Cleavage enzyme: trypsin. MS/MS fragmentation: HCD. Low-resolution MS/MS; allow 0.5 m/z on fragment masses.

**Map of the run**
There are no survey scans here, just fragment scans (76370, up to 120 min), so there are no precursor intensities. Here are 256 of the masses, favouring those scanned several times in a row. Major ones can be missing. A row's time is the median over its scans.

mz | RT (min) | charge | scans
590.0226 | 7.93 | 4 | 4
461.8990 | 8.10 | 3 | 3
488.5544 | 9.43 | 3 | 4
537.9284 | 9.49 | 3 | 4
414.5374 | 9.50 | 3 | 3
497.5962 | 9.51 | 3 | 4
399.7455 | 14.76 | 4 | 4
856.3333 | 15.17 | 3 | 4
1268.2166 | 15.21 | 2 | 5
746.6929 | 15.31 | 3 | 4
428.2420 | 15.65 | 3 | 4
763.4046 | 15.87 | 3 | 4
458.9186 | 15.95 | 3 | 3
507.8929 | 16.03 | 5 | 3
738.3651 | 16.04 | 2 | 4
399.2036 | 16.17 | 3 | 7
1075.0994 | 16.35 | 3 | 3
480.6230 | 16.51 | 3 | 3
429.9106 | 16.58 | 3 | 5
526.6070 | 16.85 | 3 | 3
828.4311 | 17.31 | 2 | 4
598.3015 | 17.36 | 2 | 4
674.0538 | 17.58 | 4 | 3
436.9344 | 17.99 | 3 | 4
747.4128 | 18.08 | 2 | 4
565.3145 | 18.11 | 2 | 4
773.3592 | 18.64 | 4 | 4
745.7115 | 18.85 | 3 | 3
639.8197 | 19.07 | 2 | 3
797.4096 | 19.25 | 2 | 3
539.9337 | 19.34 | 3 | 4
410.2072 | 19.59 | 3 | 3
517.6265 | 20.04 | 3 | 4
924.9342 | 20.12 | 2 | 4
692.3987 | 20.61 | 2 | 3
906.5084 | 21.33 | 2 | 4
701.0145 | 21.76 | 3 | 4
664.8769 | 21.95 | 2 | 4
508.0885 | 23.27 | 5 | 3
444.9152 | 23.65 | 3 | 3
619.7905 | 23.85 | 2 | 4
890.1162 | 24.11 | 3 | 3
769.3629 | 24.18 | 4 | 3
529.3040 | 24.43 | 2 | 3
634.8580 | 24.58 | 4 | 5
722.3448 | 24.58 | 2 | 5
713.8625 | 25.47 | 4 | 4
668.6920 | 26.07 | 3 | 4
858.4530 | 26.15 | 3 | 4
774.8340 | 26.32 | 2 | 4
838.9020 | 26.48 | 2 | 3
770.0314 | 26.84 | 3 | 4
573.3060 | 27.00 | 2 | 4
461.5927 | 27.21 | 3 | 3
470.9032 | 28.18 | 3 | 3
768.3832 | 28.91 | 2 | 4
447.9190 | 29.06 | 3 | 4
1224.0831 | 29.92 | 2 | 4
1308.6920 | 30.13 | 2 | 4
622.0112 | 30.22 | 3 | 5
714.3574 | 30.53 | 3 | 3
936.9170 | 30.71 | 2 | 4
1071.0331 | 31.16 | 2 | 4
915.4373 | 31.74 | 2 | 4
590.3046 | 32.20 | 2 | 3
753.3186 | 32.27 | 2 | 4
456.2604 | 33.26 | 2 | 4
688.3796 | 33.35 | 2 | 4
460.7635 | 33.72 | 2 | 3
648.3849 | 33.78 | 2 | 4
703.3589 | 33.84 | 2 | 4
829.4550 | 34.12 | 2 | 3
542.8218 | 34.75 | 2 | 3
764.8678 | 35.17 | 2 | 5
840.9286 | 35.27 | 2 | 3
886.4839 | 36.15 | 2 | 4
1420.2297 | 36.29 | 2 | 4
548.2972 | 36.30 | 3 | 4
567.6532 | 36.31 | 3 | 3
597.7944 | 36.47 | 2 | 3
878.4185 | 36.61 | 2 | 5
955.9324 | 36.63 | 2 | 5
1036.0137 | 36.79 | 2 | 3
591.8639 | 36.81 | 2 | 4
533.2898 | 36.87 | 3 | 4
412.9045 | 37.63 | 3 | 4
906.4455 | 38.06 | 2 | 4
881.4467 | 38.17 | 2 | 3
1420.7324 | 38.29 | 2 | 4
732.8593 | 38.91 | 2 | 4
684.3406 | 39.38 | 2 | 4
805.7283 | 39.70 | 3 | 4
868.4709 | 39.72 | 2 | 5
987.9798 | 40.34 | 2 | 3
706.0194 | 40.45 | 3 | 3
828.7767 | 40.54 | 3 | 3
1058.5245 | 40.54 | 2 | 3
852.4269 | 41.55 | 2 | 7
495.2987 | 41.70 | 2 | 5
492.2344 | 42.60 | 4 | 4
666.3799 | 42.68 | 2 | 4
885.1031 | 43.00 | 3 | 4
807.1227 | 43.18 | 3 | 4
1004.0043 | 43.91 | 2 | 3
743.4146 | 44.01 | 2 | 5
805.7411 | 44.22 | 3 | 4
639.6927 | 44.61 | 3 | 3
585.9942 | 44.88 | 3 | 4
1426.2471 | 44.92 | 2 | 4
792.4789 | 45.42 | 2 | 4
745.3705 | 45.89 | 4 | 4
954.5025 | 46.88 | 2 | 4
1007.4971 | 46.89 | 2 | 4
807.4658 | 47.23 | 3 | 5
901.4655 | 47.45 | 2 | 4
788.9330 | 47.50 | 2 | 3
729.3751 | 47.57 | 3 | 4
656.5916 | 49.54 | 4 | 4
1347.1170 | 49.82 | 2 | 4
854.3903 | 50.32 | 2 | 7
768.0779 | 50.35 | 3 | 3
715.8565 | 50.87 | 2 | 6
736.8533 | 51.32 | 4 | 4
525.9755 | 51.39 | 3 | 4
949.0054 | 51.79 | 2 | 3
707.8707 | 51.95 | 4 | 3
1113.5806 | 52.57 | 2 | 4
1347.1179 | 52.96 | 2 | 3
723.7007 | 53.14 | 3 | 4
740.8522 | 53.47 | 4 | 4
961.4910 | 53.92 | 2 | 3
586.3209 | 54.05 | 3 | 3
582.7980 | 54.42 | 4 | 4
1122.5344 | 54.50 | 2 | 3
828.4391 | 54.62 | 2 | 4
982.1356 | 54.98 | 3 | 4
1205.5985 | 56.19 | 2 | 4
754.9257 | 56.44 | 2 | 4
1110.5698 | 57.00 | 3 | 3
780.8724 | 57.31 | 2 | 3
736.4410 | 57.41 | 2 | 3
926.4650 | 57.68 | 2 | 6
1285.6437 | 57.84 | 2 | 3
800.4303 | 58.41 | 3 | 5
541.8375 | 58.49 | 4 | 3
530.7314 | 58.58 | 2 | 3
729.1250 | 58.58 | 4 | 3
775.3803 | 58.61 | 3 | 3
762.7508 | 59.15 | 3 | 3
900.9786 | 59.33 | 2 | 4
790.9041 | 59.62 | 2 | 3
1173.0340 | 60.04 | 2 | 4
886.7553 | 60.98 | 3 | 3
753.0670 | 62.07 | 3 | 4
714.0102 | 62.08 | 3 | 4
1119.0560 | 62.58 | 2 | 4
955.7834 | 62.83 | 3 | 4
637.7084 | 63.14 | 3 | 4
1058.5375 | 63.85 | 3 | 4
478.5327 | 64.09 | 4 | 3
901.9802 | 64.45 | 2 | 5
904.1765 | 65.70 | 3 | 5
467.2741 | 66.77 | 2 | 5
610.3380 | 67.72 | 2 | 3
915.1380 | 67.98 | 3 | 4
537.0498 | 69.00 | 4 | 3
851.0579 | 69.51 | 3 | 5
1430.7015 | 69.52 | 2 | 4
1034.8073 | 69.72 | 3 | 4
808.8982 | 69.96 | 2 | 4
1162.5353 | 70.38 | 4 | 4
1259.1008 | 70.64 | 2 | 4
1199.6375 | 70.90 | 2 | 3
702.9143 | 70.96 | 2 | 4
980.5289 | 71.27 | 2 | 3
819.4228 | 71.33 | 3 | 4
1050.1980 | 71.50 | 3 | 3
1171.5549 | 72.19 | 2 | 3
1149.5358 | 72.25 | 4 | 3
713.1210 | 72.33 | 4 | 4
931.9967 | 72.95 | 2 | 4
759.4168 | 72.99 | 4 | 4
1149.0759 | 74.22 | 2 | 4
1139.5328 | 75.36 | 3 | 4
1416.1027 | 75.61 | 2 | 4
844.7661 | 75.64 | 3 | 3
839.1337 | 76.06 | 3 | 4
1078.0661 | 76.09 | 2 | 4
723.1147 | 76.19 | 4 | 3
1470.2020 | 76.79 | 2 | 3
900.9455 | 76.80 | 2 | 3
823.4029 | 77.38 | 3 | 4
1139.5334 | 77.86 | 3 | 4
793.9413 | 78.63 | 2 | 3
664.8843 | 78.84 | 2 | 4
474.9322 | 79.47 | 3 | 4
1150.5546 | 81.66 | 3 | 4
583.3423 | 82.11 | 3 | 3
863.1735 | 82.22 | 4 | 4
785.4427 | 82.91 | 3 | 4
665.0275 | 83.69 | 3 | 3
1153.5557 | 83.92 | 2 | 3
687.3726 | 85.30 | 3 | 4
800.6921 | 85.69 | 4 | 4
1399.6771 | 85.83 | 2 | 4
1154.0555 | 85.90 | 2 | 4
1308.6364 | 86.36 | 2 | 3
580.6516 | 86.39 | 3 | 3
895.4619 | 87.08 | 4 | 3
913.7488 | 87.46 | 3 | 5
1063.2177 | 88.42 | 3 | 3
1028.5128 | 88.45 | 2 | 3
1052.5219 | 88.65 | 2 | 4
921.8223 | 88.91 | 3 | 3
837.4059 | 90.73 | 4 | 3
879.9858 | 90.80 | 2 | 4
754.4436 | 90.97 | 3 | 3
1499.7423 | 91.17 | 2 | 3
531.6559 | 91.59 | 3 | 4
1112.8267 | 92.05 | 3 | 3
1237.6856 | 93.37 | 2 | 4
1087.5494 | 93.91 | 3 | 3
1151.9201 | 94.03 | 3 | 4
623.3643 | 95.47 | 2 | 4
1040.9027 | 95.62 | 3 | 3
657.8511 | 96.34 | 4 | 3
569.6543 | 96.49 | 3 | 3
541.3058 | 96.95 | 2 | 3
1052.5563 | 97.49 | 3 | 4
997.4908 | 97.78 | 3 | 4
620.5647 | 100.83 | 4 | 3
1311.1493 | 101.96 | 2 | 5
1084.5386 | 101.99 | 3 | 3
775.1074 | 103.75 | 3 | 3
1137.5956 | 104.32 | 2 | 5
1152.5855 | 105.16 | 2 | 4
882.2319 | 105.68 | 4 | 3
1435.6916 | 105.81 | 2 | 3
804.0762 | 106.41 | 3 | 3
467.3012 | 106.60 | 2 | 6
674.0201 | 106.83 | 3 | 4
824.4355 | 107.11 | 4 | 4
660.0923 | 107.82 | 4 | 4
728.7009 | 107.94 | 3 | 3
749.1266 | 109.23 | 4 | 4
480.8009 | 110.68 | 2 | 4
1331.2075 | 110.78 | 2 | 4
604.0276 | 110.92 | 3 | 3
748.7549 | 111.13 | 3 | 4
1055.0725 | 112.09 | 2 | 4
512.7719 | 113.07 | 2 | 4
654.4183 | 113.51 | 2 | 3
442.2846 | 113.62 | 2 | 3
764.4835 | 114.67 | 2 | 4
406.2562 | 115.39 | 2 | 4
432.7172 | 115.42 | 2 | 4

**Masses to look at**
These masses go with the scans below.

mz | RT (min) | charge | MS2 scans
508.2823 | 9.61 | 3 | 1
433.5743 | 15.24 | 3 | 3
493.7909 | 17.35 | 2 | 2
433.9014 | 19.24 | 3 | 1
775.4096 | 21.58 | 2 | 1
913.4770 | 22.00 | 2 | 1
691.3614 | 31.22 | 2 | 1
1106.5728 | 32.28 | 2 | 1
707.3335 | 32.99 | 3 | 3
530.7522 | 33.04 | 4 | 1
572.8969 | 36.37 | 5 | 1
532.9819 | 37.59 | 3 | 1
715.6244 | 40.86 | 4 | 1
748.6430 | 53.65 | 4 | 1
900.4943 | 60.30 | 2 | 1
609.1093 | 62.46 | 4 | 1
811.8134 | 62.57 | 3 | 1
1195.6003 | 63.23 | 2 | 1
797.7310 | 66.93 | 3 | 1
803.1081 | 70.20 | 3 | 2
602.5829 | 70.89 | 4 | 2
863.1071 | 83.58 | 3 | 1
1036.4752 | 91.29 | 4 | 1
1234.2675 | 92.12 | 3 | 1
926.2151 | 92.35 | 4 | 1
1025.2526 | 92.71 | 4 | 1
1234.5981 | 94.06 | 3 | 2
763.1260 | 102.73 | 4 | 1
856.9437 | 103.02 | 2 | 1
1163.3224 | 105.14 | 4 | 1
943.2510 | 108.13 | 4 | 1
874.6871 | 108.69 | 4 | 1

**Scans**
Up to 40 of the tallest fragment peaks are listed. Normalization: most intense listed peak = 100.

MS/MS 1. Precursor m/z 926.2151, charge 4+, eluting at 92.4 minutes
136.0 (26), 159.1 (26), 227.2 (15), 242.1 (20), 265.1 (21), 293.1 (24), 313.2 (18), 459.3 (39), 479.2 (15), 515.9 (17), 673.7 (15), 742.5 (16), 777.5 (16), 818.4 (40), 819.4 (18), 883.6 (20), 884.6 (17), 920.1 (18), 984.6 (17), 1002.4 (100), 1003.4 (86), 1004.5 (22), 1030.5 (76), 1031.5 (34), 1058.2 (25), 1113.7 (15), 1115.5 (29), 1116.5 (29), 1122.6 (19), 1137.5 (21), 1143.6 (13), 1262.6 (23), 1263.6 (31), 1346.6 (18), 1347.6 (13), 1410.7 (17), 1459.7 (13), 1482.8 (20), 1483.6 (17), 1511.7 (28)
First choice: YEWVQTRSPAGAIQFEAVDAPEIIPDPFDPSKK
Assignment confidence: 90%
Fragment matches:
1030.5  y9
818.4  y7
459.3  y4
1031.5  y9+i
159.1  W immonium
136.0  Y immonium
1058.2  y19^2
293.1  b2
1137.5  y31^3
265.1  a2
1482.8  y13
819.4  y7+i
1346.6  b12
920.1  y17^2
984.6  y18^2
515.9  y9^2
1483.6  y13+i
777.5  y14^2
673.7  b12^2
479.2  b3
1459.7  b13
1143.6  y10
1347.6  b12+i

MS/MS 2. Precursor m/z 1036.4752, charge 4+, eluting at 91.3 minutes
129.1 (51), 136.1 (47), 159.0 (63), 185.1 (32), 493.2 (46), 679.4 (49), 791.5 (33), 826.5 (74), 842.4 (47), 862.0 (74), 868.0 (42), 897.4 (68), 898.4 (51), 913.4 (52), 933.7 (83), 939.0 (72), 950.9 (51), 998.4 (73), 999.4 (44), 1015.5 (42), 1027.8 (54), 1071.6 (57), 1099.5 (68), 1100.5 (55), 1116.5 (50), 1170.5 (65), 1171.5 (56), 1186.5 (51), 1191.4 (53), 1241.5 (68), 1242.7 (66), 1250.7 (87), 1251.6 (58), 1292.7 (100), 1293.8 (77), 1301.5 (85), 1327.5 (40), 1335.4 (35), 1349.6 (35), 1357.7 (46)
First choice: IGEVHDGAATM(ox)DWMEQEQERGITITSAATTAFWSGMAK
Assignment confidence: 50%
Also possible: IGEVHDGAATMDWM(ox)EQEQERGITITSAATTAFWSGMAK 35%
The site of the modification is ambiguous.
Fragment matches under the best match:
1250.7  b22^2
1301.5  b23^2
826.5  y7
998.4  y9
1099.5  y10
1241.5  y12 or b22-18^2
897.4  y8
1170.5  y11
159.0  W immonium
1171.5  y11+i
1100.5  y10+i
129.1  y1-18
679.4  y6
493.2  y5
1357.7  b24^2
999.4  y9+i
868.0  b23^3

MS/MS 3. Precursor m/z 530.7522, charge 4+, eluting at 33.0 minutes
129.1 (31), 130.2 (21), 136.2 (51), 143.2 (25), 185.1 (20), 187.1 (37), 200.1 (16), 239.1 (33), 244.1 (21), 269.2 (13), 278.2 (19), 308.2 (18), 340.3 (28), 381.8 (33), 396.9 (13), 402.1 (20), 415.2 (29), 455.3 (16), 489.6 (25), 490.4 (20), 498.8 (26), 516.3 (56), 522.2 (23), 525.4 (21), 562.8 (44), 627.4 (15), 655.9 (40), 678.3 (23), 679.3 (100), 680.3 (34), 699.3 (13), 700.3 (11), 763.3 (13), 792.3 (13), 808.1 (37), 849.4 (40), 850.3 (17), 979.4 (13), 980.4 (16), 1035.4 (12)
First choice: QTLGQHDFSAGEGLYTHMK
Assignment confidence: 90%
Fragment matches:
679.3  y5
516.3  y4
136.2  Y immonium
562.8  b11-18^2
655.9  b13-18^2
849.4  y7
680.3  y5+i
129.1  y1-18
415.2  y3
498.8  b9-18^2
278.2  y2
850.3  y7+i
627.4  b12-18^2
792.3  y6
763.3  b7-17
396.9  y6^2
1035.4  y9

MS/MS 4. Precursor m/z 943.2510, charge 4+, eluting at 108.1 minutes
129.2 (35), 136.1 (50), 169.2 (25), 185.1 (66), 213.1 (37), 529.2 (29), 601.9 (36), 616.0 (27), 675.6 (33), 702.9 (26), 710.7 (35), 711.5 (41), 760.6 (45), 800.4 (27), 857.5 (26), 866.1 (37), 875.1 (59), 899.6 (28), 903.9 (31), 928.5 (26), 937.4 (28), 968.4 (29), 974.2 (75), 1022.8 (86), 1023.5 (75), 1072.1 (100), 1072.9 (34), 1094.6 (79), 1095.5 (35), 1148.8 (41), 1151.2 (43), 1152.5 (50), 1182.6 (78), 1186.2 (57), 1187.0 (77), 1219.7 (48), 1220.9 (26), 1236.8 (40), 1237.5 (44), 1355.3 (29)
First choice: IVTEIFEEVAEAHLIQPTFITEYPAEVSPLARR as its M+1 isotope
Assignment confidence: 90%
Fragment matches:
1072.1  y28^3
1094.6  y19^2
974.2  y17^2
185.1  a2
875.1  y15^2
136.1  Y immonium
1219.7  y21^2
1151.2  y20^2
213.1  b2
1355.3  y24^2

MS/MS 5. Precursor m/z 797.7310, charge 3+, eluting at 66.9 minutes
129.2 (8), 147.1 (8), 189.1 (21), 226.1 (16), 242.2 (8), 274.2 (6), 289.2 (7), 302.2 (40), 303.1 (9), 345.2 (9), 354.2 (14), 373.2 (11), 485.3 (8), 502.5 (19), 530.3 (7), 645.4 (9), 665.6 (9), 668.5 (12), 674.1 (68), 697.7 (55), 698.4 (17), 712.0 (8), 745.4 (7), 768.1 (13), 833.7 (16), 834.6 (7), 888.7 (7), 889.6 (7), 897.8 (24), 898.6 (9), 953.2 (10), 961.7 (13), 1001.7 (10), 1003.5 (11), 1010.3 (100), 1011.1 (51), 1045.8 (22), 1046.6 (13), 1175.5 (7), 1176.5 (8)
First choice: MGIAPQQMLFVGDSRN(deam)DIQAAK
Assignment confidence: 95%
Fragment matches:
1010.3  y18^2
674.1  y18^3
697.7  y19^3
302.2  b3
897.8  y16^2
1045.8  y19^2
189.1  b2
502.5  y9^2
833.7  y15^2
768.1  y14^2
961.7  y17^2
1003.5  y9
373.2  b4
345.2  a4
645.4  y6
147.1  y1
129.2  y1-18
1175.5  y11
530.3  y5
289.2  y3
274.2  a3

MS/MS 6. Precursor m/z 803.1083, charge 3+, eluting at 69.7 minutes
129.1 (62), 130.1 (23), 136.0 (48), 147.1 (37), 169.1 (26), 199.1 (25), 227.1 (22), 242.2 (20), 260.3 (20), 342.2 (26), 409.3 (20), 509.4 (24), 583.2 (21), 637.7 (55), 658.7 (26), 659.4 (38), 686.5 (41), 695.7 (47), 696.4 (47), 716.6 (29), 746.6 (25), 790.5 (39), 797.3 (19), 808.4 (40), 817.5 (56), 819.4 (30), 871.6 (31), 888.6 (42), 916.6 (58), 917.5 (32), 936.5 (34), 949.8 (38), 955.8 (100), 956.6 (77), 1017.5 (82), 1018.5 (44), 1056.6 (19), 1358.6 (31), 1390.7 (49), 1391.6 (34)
First choice: AIRFVVMVTPEDLKANAEYIK
Assignment confidence: 99%
Fragment matches:
1017.5  b9
129.1  y1-18
916.6  b8
817.5  b7
1390.7  y12
136.0  Y immonium
695.7  y12^2
1018.5  b9+i
686.5  b6
808.4  y7
147.1  y1
936.5  y8
1391.6  y12+i
917.5  b8+i
1358.6  b12
746.6  y13^2
509.4  b9^2
583.2  y10^2
409.3  b7^2
260.3  y2
242.2  y2-18
797.3  parent-18^3

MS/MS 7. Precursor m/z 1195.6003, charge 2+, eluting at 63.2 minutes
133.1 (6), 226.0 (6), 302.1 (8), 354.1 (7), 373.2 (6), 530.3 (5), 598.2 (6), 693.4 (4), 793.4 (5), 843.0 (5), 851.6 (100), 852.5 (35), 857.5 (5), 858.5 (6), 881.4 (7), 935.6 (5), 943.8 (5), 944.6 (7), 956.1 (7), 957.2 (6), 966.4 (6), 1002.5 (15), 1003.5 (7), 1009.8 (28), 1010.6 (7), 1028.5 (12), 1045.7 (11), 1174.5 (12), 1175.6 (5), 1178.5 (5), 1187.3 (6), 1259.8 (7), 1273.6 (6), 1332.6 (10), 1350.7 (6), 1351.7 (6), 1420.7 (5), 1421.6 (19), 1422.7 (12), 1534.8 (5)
Compared with scan 5, the neutral mass is about 0.99 Da lighter. Shared peaks include scan 5's b3, b4 and y5.
First choice: MGIAPQQMLFVGDSRNDIQAAK
Assignment confidence: 90%
Fragment matches:
1009.8  y18^2
1002.5  y9
1174.5  y11
302.1  b3
1003.5  y9+i
598.2  b6
373.2  b4
530.3  y5
1175.6  y11+i
1420.7  y13
857.5  b8

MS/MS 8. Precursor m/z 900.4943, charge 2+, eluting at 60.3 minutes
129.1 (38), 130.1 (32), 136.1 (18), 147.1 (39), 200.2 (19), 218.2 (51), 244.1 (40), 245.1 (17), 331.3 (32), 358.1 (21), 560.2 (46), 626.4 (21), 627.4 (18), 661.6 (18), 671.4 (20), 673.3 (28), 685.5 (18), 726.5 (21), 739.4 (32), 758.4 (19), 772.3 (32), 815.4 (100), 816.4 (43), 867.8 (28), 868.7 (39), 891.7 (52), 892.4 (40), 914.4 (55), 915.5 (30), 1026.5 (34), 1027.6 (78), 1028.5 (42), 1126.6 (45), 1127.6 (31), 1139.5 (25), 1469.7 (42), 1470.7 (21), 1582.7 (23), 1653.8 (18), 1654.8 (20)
First choice: SDIDEIVLVGGSTRIPK as its M+1 isotope
Assignment confidence: 70%
Fragment matches:
815.4  y8
1027.6  y10
914.4  y9
560.2  b5
1126.6  y11
816.4  y8+i
1028.5  y10+i
244.1  y2
147.1  y1
129.1  y1-18
772.3  b7
1127.6  y11+i
915.5  y9+i
673.3  b6
758.4  y7

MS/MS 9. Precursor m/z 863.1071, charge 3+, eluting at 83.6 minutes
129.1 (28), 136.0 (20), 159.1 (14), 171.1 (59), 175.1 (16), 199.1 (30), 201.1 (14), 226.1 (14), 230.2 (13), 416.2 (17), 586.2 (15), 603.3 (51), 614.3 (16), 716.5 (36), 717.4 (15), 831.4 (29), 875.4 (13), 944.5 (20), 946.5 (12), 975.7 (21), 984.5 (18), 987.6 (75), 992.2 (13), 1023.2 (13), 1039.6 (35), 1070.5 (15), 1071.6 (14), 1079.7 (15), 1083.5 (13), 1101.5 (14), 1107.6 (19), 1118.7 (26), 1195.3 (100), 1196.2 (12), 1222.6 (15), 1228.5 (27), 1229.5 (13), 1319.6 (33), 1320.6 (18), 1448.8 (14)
First choice: VVN(deam)DNAPQTAKEPDYLDIPAFLR
Assignment confidence: 65%
Also possible: VVNDN(deam)APQTAKEPDYLDIPAFLR 30%
The site of the modification is ambiguous.
Fragment matches under the best match:
1195.3  y21^2
987.6  y17^2
171.1  a2
603.3  y5
716.5  y6
1319.6  y11
199.1  b2
831.4  y7
136.0  Y immonium
944.5  y8
1107.6  y9
1320.6  y11+i
984.5  b18-17^2 or b18-18^2
416.2  y7^2
175.1  y1
614.3  b6
1222.6  y10
717.4  y6+i
1448.8  y12
1023.2  y18^2
875.4  y15^2

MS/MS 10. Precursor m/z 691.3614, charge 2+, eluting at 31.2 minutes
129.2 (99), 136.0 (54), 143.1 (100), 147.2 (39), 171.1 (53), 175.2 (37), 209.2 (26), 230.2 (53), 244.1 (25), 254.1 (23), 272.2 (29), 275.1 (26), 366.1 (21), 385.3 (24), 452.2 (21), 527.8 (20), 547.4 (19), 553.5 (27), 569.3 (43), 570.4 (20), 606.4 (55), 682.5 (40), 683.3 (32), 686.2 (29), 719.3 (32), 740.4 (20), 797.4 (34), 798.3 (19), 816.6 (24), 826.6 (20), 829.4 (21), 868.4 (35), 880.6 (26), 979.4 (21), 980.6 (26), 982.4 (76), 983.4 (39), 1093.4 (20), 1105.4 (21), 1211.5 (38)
First choice: GITQNALDYMKK
Assignment confidence: 98%
Fragment matches:
143.1  a2
129.2  y1-18
982.4  y8
606.4  y10^2
136.0  Y immonium
171.1  b2
569.3  y4
682.5  parent-18^2
147.2  y1
983.4  y8+i
1211.5  y10
868.4  y7
797.4  y6
272.2  b3
275.1  y2
244.1  a3
254.1  b3-18
1093.4  y9-17
570.4  y4+i
798.3  y6+i

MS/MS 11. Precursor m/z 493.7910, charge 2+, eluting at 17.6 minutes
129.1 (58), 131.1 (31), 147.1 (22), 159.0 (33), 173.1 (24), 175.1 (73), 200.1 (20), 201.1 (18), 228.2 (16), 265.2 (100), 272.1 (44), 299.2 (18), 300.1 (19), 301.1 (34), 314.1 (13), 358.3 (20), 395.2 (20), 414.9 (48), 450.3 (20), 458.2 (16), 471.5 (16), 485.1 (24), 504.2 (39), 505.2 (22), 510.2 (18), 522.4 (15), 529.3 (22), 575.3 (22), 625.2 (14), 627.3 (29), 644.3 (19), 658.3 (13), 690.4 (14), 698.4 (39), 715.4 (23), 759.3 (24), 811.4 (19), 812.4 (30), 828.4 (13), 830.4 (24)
First choice: SALADVVRR
Assignment confidence: 99%
Fragment matches:
265.2  y4^2
175.1  y1
414.9  y7^2
272.1  b3
698.4  y6-17
159.0  b2
131.1  a2
812.4  b8
627.3  y5-17
715.4  y6
529.3  y4
450.3  y8^2
358.3  y6^2
644.3  y5
811.4  y7-17
458.2  b5
828.4  y7
314.1  y2-17

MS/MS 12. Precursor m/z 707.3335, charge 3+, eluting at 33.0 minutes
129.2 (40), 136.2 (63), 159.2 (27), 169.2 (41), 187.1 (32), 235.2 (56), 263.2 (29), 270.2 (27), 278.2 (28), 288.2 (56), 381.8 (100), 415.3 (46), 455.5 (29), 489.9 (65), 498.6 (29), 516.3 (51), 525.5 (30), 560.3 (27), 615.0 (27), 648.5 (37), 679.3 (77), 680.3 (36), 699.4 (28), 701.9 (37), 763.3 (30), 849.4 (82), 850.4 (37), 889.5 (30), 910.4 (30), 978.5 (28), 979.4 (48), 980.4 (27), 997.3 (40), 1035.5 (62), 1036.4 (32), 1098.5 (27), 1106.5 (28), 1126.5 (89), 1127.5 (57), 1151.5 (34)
Same neutral mass as scan 3, in a different charge state and at about the same time. The peaks in common include scan 3's y2, y3, y4, y5, y7 and y9.
First choice: QTLGQHDFSAGEGLYTHMK
Assignment confidence: 99%
Fragment matches:
849.4  y7
679.3  y5
489.9  y8^2
136.2  Y immonium
1035.5  y9
516.3  y4
415.3  y3
850.4  y7+i
680.3  y5+i
1036.4  y9+i
910.4  b8-17
763.3  b7-17
889.5  y16^2
498.6  b9-18^2
978.5  y8
1106.5  y10
278.2  y2
615.0  b17^3

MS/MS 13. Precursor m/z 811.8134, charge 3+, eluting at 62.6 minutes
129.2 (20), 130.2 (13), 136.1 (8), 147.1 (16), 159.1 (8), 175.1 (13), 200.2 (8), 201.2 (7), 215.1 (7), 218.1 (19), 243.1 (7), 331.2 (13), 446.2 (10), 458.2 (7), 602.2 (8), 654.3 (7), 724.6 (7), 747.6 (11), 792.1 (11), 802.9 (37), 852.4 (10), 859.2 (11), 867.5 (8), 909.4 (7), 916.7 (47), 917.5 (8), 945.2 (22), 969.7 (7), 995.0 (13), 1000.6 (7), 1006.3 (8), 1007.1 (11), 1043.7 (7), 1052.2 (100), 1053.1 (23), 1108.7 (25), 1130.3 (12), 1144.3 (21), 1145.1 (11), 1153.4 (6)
First choice: LLNRLIEPTRGQVLIDGVDIAK
Assignment confidence: 90%
Fragment matches:
1052.2  b19^2
916.7  b16^2
802.9  b14^2
1108.7  b20^2
945.2  b17^2
1144.3  b21^2
218.1  y2
147.1  y1
995.0  b18^2
331.2  y3
859.2  b15^2
446.2  y4
852.4  b7
200.2  y2-18
602.2  y6

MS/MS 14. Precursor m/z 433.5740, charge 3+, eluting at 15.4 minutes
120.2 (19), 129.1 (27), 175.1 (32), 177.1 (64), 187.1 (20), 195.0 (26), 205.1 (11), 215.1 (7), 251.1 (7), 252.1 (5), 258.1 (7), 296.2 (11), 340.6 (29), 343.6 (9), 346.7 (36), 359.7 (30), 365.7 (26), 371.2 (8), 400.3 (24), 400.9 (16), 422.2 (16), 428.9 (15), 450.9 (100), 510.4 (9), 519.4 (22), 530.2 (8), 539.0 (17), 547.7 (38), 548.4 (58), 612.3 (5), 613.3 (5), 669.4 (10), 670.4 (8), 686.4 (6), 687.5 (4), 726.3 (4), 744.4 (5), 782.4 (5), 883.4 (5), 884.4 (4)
First choice: GFGHTLGNALRR
Assignment confidence: 99%
Fragment matches:
450.9  y8^2
177.1  a2
547.7  y10^2
346.7  y9^3
175.1  y1
365.7  y10^3
400.3  y7^2
519.4  y9^2
187.1  b2-18
120.2  F immonium
539.0  y10-18^2
205.1  b2
669.4  y6-17
510.4  y9-18^2
343.6  y6^2
371.2  a4
258.1  y4^2
686.4  y6
782.4  y7-17

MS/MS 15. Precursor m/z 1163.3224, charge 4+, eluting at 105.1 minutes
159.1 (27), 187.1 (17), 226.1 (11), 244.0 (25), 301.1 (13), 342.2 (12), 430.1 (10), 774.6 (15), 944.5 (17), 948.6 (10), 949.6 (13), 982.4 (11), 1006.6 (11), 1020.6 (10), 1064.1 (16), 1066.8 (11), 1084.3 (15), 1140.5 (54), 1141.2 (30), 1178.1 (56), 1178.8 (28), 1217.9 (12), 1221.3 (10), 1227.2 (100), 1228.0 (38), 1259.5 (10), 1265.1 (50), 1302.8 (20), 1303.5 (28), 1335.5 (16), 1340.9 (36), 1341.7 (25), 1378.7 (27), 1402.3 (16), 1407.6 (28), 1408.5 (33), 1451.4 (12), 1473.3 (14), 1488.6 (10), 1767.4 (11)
First choice: SVNESLNNLFITEEDYQALRTSIDAYDNFDNISLAQRLEK as its M+1 isotope
Assignment confidence: 65%
Also possible: SVNESLNNLFITEEDYQALRTSIDAYDNFDN(deam)ISLAQRLEK 5%; SVNESLNNLFITEEDYQALRTSIDAYDN(deam)FDNISLAQRLEK 5%
Fragment matches under the best match:
1227.2  y31^3
1178.1  y30^3
1140.5  y29^3
1265.1  y32^3 or b33^3
1340.9  y34^3
1407.6  y36^3
1378.7  y35^3
159.1  a2
1302.8  y33^3
944.5  y8
187.1  b2
774.6  y13^2
301.1  b3
1006.6  y17^2
982.4  y25^3
1020.6  y26^3
1221.3  y31-18^3 or y31-17^3
430.1  b4
1488.6  y38^3

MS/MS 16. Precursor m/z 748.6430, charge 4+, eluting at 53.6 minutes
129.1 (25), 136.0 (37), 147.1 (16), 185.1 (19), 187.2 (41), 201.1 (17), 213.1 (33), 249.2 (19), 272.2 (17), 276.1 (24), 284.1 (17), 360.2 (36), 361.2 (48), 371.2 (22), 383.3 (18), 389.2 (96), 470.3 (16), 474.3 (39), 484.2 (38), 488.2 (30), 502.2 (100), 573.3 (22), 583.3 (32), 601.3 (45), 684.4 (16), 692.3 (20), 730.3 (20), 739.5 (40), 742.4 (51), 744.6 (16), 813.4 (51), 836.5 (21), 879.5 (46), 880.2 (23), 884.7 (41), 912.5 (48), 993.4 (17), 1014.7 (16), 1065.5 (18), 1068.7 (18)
First choice: AGGKTQTAPVATPQELANYDAIIFGTPTR as its M+3 isotope
Assignment confidence: 75%
Fragment matches:
187.2  y3^2
474.3  y4
136.0  Y immonium
488.2  y9^2
129.1  b2
276.1  y2
1065.5  b12-18
272.2  b6^2
684.4  y12^2

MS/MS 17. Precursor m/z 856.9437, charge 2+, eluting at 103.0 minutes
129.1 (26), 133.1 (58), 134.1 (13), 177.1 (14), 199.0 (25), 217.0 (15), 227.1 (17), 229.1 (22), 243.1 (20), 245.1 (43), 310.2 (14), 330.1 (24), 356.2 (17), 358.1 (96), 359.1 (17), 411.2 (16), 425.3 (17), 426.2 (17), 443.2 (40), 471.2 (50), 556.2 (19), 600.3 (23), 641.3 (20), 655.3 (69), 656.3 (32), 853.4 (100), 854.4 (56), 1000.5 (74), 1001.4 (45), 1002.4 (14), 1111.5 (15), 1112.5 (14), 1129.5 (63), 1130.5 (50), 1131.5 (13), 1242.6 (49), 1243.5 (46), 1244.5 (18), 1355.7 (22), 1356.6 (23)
First choice: LN(deam)ELLEFPTPFTYK
Assignment confidence: 98%
Fragment matches:
853.4  y7
358.1  b3
1000.5  y8
655.3  y5
1129.5  y9
854.4  y7+i
1130.5  y9+i
471.2  b4
1242.6  y10
1243.5  y10+i
1001.4  y8+i
443.2  a4
656.3  y5+i
129.1  y1-18
330.1  a3
1356.6  y11+i
1355.7  y11
229.1  b2
556.2  a5
359.1  b3+i
411.2  y3
1111.5  y9-18
310.2  y2

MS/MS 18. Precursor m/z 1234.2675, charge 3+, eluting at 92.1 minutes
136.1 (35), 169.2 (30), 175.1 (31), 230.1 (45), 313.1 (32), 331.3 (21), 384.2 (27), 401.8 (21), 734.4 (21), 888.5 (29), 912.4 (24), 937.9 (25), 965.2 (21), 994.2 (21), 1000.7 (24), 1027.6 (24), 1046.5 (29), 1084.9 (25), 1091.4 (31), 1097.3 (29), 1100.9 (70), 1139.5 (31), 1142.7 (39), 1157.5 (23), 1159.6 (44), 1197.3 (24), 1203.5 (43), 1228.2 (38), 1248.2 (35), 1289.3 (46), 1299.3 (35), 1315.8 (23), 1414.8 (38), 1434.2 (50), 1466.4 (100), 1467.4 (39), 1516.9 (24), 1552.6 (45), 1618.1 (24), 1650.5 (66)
First choice: TQTAPVATPQELAN(deam)YDAIIFGTPTRFGNM(ox)SGQMR
Assignment confidence: 55%
Also possible: TQTAPVATPQELAN(deam)YDAIIFGTPTRFGNMSGQM(ox)R 20%; TQTAPVATPQELANYDAIIFGTPTRFGN(deam)M(ox)SGQMR 5%
The site of the modification is ambiguous.
Fragment matches under the best match:
1466.4  y26^2
1100.9  y30^3
1650.5  y30^2
1289.3  y23^2
1552.6  y28^2
230.1  b2
1228.2  parent-18^3
136.1  Y immonium
313.1  b3-18
1139.5  y20^2
175.1  y1
384.2  b4-18
1197.3  y21^2
1000.7  y18^2
1516.9  y27^2
331.3  b3
965.2  y17^2

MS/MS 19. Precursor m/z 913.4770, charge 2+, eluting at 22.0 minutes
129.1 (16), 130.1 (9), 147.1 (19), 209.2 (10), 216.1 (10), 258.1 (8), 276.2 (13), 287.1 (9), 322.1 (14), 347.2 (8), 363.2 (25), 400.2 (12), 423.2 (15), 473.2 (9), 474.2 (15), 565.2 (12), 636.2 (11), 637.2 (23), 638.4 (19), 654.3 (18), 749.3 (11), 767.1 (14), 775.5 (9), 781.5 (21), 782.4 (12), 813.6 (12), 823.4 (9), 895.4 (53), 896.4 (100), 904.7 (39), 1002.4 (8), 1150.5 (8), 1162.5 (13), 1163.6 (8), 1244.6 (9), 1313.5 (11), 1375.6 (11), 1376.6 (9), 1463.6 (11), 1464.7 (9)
First choice: KAHLMEIQVNGGTVAEK as its M+1 isotope
Assignment confidence: 25%
Also possible: KAHLMEIQ(deam)VNGGTVAEK 25%; KAHLMEIQVN(deam)GGTVAEK 20%
Fragment matches under the best match:
147.1  y1
129.1  y1-18
276.2  y2
813.6  y15^2
1375.6  y13
823.4  b7
775.5  y8
1244.6  y12
1376.6  y13+i
1002.4  y10
347.2  y3
258.1  y2-18

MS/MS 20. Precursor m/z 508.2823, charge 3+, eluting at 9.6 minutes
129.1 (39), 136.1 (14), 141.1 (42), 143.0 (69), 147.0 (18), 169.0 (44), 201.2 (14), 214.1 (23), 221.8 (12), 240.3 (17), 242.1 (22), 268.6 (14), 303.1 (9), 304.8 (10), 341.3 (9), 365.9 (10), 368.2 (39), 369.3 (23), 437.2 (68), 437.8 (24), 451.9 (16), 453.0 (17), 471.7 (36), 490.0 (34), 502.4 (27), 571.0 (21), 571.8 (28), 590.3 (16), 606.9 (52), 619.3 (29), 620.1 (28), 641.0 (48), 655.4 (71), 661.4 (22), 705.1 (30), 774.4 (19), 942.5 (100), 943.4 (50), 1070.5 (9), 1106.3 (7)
First choice: AAAPAAQPALAARSEK
Assignment confidence: 99%
Fragment matches:
942.5  y9
655.4  y13^2
143.0  b2
437.2  y13^3
606.9  y12^2
943.4  y9+i
129.1  y1-18
471.7  y9^2
571.8  y11^2 or b13-18^2
502.4  parent-18^3
214.1  b3
661.4  y6
774.4  y7
147.0  y1
590.3  y5
1070.5  y10

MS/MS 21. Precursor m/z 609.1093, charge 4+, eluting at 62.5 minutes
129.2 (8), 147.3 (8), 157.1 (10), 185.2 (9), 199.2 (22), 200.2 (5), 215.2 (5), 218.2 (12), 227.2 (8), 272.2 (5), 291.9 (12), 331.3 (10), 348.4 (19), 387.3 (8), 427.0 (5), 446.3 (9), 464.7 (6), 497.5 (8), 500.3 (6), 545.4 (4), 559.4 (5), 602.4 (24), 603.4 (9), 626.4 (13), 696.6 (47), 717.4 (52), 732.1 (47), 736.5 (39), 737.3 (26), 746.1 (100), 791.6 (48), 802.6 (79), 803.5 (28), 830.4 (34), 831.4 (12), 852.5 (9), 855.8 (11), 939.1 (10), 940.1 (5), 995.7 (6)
Same neutral mass as scan 13, at another charge and at about the same time. Shared peaks include scan 13's b7, b14^2, y1, y2, y3, y4 and y6.
First choice: LLNRLIEPTRGQVLIDGVDIAK
Assignment confidence: 99%
Fragment matches:
746.1  b13^2
802.6  b14^2
717.4  y7
791.6  y15^2
696.6  b12^2
736.5  y20^3
830.4  y8
602.4  y6
199.2  a2
218.2  y2
831.4  y8+i
855.8  y16^2
331.3  y3
446.3  y4
852.5  b7
603.4  y6+i
147.3  y1
227.2  b2
497.5  b4
129.2  y1-18
464.7  b12^3
427.0  b7^2
545.4  y5

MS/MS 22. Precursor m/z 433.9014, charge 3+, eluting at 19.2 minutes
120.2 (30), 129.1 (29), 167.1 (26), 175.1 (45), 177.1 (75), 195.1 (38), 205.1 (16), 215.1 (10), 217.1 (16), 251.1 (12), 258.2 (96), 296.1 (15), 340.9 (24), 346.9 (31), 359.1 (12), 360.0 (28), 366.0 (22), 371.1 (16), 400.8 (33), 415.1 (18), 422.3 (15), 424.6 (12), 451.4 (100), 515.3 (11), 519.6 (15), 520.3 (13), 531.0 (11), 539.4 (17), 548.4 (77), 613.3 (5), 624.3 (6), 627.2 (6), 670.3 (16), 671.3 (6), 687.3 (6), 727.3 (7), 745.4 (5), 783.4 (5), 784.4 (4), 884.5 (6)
Against scan 14, the neutral mass is about 0.98 Da heavier. Recurring here: scan 14's b2, y1, y4^2, y8^2, y9^2, y9^3 and y10^3.
First choice: GFGHTLGN(deam)ALRR
Assignment confidence: 90%
Fragment matches:
451.4  y8^2
258.2  y4^2
548.4  y10^2
177.1  a2
175.1  y1
400.8  y7^2
346.9  y9^3
120.2  F immonium
366.0  y10^3
415.1  y11^3
539.4  y10-18^2
670.3  b7
205.1  b2
371.1  a4
519.6  y9^2
251.1  b5^2
515.3  y4
884.5  y8-17
671.3  b7+i
687.3  y6
783.4  y7-17

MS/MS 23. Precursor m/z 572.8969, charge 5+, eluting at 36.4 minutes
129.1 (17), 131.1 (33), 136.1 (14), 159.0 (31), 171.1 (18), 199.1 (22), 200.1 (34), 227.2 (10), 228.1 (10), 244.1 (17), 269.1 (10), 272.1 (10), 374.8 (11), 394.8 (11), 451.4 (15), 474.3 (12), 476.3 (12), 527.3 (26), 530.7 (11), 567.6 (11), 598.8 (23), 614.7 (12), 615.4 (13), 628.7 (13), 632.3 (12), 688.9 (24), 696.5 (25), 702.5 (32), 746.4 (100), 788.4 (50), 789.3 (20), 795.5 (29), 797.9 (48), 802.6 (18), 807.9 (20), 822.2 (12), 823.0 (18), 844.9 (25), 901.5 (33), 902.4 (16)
First choice: SALPTPHEIRN(deam)HLDDYVIGQEQAKK
Assignment confidence: 40%
Also possible: SALPTPHEIR(cit)NHLDDYVIGQEQAKK 35%
The site of the modification is ambiguous.
Fragment matches under the best match:
788.4  y7
797.9  y20^3
901.5  y8
131.1  a2
159.0  b2
789.3  y7+i
244.1  a3
902.4  y8+i
451.4  y8^2
136.1  Y immonium
474.3  y4
822.2  y14^2
394.8  y7^2
272.1  b3

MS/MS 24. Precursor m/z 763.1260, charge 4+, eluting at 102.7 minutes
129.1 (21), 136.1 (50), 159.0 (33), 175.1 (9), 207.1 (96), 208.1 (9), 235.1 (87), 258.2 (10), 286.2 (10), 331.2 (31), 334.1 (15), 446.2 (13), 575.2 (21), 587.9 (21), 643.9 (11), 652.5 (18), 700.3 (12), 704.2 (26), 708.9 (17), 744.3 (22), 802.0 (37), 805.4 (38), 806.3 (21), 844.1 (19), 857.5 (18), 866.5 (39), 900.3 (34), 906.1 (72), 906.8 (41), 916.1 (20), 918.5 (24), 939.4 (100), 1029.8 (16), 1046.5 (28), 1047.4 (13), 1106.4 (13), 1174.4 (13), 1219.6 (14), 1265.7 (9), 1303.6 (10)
First choice: AYVWDNNKDLVEWLEKQLTEEDGVR
Assignment confidence: 99%
Fragment matches:
939.4  y23^3
207.1  a2
235.1  b2
906.1  y22^3
136.1  Y immonium
866.5  y14^2
805.4  y7
802.0  y13^2
159.0  W immonium
331.2  y3
1046.5  y9
704.2  y6
918.5  y8
575.2  y5
806.3  y7+i
587.9  y10^2
916.1  y15^2
844.1  y21^3
652.5  y11^2
857.5  y14-18^2
708.9  y12^2
1029.8  y17^2
334.1  b3
1219.6  b10
1174.4  y10
446.2  y4
1106.4  b9
1047.4  y9+i
700.3  y12-17^2 or y12-18^2
1303.6  y11
175.1  y1
1265.7  y21^2

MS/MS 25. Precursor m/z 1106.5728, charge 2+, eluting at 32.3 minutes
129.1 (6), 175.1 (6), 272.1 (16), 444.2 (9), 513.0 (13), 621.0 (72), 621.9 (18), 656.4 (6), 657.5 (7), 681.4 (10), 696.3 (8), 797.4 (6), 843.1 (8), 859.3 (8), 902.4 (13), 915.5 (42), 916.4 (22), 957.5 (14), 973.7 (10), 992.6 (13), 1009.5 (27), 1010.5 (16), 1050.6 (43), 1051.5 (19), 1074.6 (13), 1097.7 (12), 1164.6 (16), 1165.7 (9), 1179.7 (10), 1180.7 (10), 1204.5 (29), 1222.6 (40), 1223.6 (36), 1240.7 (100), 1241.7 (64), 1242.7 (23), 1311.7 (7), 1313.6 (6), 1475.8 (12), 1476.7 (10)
First choice: no confident match

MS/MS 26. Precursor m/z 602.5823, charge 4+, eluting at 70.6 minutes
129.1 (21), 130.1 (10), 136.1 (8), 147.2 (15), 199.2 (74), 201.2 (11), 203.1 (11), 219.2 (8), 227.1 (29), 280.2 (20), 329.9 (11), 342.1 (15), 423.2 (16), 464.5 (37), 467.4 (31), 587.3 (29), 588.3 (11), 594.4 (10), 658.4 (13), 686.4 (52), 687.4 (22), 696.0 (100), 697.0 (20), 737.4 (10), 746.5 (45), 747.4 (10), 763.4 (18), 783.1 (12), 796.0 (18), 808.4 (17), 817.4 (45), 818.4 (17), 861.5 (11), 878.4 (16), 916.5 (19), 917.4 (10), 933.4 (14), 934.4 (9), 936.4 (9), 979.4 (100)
The same neutral mass as scan 6, at another charge. The peaks in common include that scan's b6, b7, b8, y1, y7, y8, y12^2 and y13^2.
First choice: AIRFVVMVTPEDLKANAEYIK
Assignment confidence: 99%
Fragment matches:
696.0  y12^2
686.4  b6
746.5  y13^2
817.4  b7
464.5  y12^3
587.3  b5
687.4  b6+i
129.1  y1-18
916.5  b8
796.0  y14^2
818.4  b7+i
808.4  y7
423.2  y3
147.2  y1
658.4  a6
861.5  y15^2
588.3  b5+i
737.4  y6
917.4  b8+i
936.4  y8
136.1  Y immonium

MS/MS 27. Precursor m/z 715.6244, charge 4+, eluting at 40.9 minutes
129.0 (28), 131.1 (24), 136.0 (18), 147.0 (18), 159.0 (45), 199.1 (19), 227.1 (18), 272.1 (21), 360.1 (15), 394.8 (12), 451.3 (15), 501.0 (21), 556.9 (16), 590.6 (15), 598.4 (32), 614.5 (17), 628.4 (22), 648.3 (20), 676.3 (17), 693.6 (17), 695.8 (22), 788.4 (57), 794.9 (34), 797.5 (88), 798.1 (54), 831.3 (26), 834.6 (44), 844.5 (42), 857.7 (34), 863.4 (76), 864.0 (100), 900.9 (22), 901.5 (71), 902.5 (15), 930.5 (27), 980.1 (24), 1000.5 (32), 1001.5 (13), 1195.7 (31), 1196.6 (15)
First choice: SALPTPHEIRNHLDDYVIGQEQAKK
Assignment confidence: 90%
Fragment matches:
797.5  y20^3
863.4  y22^3
901.5  y8
788.4  y7
159.0  b2
1000.5  y9
1195.7  y20^2
930.5  b16^2
831.3  y21^3
131.1  a2
980.1  b17^2
272.1  b3
501.0  y9^2
136.0  Y immonium
147.0  y1
676.3  a7 or y17^3
902.5  y8+i
451.3  y8^2
1001.5  y9+i
394.8  y7^2

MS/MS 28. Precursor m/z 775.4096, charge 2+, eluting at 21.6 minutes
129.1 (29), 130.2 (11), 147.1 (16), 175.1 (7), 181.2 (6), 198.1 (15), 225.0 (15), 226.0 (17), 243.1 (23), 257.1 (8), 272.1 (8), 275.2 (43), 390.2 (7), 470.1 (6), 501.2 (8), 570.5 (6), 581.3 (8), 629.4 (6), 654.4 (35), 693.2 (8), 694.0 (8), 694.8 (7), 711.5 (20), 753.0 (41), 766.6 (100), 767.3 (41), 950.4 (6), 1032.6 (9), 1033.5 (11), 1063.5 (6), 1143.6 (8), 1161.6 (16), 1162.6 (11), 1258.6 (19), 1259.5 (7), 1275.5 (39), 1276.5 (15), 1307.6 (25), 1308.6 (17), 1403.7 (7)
First choice: QNPFIRFEQDKK
Assignment confidence: 99%
Fragment matches:
766.6  parent-18^2
275.2  y2
767.3  parent-17^2
1275.5  b10
654.4  y10^2
129.1  y1-18
1307.6  y10
243.1  b2
711.5  y11^2
1258.6  b10-17
226.0  b2-17
1308.6  y10+i
147.1  y1
1276.5  b10+i
225.0  b2-18
1032.6  b8
1143.6  b9-17
257.1  y2-18
501.2  y4-17
1259.5  b10-17+i
390.2  y3
470.1  b4-17
629.4  y5-18
950.4  y7
1063.5  y8

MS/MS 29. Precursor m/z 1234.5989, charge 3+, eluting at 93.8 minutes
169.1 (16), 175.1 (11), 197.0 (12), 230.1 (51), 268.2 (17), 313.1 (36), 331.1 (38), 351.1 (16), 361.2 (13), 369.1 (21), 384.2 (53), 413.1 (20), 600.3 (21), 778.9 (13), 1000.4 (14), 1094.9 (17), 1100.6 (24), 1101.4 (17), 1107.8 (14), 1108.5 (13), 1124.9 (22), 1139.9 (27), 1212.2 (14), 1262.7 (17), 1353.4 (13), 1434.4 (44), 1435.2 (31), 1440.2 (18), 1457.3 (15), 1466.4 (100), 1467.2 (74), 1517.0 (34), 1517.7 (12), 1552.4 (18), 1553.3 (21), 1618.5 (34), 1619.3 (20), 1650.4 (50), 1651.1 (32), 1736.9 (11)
First choice: TQTAPVATPQELAN(deam)YDAIIFGTPTRFGNMSGQM(ox)R as its M+1 isotope
Assignment confidence: 40%
Also possible: TQTAPVATPQELANYDAIIFGTPTRFGN(deam)MSGQM(ox)R as its M+1 isotope 25%; TQTAPVATPQELANYDAIIFGTPTRFGNMSGQ(deam)M(ox)R as its M+1 isotope 10%; TQTAPVATPQ(deam)ELANYDAIIFGTPTRFGNMSGQM(ox)R as its M+1 isotope 10%
Fragment matches under the best match:
1466.4  y26^2
384.2  b4-18
230.1  b2
1650.4  y30^2
331.1  b3
313.1  b3-18
1517.0  y27^2
1139.9  y20^2
1100.6  y30^3
600.3  y10^2
1552.4  y28^2
1094.9  y30-18^3 or y30-17^3
1457.3  y26-18^2
1000.4  y18^2 or b19^2
1353.4  y24^2
175.1  y1

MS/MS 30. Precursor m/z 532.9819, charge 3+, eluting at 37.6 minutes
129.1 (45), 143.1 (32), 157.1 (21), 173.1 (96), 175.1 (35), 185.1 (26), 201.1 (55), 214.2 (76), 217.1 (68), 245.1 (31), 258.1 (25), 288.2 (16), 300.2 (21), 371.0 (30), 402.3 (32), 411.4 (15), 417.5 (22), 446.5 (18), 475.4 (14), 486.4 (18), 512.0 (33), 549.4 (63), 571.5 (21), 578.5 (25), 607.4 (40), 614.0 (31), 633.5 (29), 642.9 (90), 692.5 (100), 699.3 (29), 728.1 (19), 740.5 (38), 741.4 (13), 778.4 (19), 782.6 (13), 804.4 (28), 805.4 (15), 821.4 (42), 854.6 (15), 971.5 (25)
First choice: AGGVVKIVREHYLR
Assignment confidence: 45%
Fragment matches:
129.1  b2
607.4  y9^2
175.1  y1
699.3  y5-18
157.1  y1-18
288.2  y2

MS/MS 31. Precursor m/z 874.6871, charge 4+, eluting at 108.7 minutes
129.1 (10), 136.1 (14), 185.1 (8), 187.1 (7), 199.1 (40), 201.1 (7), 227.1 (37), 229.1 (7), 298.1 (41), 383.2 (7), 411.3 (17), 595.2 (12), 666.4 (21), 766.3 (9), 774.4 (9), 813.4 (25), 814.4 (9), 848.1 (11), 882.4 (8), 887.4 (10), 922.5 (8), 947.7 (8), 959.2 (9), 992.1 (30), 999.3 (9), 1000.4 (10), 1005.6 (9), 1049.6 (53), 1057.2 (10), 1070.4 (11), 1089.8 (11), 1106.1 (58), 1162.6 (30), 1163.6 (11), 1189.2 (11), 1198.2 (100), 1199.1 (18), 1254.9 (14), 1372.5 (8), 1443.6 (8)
First choice: (ac)-IAEFESRILALIDGMVDHASDDELFASGYLR
Assignment confidence: 99%
Fragment matches:
1198.2  y22^2
1106.1  y20^2 or b20^2
1049.6  y19^2
298.1  y5^2
199.1  a2
227.1  b2
992.1  y18^2
1162.6  y21^2
813.4  y7
666.4  y6
136.1  Y immonium
1254.9  y23^2
595.2  y5
1070.4  b29^3
1189.2  y22-18^2
814.4  y7+i
1372.5  y12
1443.6  y13

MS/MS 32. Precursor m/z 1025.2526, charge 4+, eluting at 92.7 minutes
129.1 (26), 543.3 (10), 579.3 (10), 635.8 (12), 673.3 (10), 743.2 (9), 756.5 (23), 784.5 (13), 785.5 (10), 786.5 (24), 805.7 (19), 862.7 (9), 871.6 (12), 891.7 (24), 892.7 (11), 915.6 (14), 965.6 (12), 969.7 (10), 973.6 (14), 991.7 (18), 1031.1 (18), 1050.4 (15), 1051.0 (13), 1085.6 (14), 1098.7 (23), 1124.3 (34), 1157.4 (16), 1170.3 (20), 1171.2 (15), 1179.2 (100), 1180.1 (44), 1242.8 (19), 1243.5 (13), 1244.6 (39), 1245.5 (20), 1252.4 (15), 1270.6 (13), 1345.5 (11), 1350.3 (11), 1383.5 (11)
First choice: TGDVDGKPAAGGMLLQVMPAQN(deam)AQQDDFDHLATLTETIK
Assignment confidence: 55%
Also possible: TGDVDGKPAAGGMLLQVMPAQNAQ(deam)QDDFDHLATLTETIK 10%; TGDVDGKPAAGGMLLQVMPAQNAQQ(deam)DDFDHLATLTETIK 10%
The site of the modification is ambiguous.
Fragment matches under the best match:
1179.2  y21^2
1244.6  y22^2
129.1  y1-18
786.5  y21^3
1098.7  b32^3
756.5  b16^2
1170.3  y21-18^2 or b34^3
805.7  y7 or b17^2
1031.1  y18^2
1157.4  b13
973.6  y17^2
1270.6  b14
635.8  b14^2
871.6  b18^2
1383.5  b15
969.7  b11
673.3  b7
579.3  b13^2

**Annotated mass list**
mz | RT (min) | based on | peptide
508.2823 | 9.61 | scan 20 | AAAPAAQPALAARSEK
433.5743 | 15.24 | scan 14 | GFGHTLGNALRR
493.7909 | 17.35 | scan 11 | SALADVVRR
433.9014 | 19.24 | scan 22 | GFGHTLGN(deam)ALRR
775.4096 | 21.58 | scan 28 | QNPFIRFEQDKK
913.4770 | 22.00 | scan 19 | KAHLMEIQVNGGTVAEK as its M+1 isotope (only a guess)
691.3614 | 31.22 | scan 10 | GITQNALDYMKK
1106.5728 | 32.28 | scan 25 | unlabelled
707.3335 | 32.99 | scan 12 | QTLGQHDFSAGEGLYTHMK
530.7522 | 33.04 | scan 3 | QTLGQHDFSAGEGLYTHMK
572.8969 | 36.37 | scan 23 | SALPTPHEIRN(deam)HLDDYVIGQEQAKK (only a guess)
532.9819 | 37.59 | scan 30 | AGGVVKIVREHYLR (only a guess)
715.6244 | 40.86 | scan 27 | SALPTPHEIRNHLDDYVIGQEQAKK
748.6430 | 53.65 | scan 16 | AGGKTQTAPVATPQELANYDAIIFGTPTR as its M+3 isotope (uncertain)
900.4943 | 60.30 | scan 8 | SDIDEIVLVGGSTRIPK as its M+1 isotope (uncertain)
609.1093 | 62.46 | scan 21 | LLNRLIEPTRGQVLIDGVDIAK
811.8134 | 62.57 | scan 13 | LLNRLIEPTRGQVLIDGVDIAK
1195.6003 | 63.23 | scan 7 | MGIAPQQMLFVGDSRNDIQAAK
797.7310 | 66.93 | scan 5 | MGIAPQQMLFVGDSRN(deam)DIQAAK
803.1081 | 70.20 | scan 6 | AIRFVVMVTPEDLKANAEYIK
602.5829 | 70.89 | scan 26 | AIRFVVMVTPEDLKANAEYIK
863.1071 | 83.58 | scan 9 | VVN(deam)DNAPQTAKEPDYLDIPAFLR (site uncertain)
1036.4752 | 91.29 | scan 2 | IGEVHDGAATM(ox)DWMEQEQERGITITSAATTAFWSGMAK (site uncertain)
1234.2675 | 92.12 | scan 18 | TQTAPVATPQELAN(deam)YDAIIFGTPTRFGNM(ox)SGQMR (uncertain)
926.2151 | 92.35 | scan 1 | YEWVQTRSPAGAIQFEAVDAPEIIPDPFDPSKK
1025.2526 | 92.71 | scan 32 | TGDVDGKPAAGGMLLQVMPAQN(deam)AQQDDFDHLATLTETIK (uncertain)
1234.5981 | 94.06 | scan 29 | TQTAPVATPQELAN(deam)YDAIIFGTPTRFGNMSGQM(ox)R as its M+1 isotope (uncertain)
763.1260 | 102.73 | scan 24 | AYVWDNNKDLVEWLEKQLTEEDGVR
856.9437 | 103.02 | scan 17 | LN(deam)ELLEFPTPFTYK
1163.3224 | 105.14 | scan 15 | SVNESLNNLFITEEDYQALRTSIDAYDNFDNISLAQRLEK as its M+1 isotope (uncertain)
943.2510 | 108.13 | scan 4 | IVTEIFEEVAEAHLIQPTFITEYPAEVSPLARR as its M+1 isotope
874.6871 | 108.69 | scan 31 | (ac)-IAEFESRILALIDGMVDHASDDELFASGYLR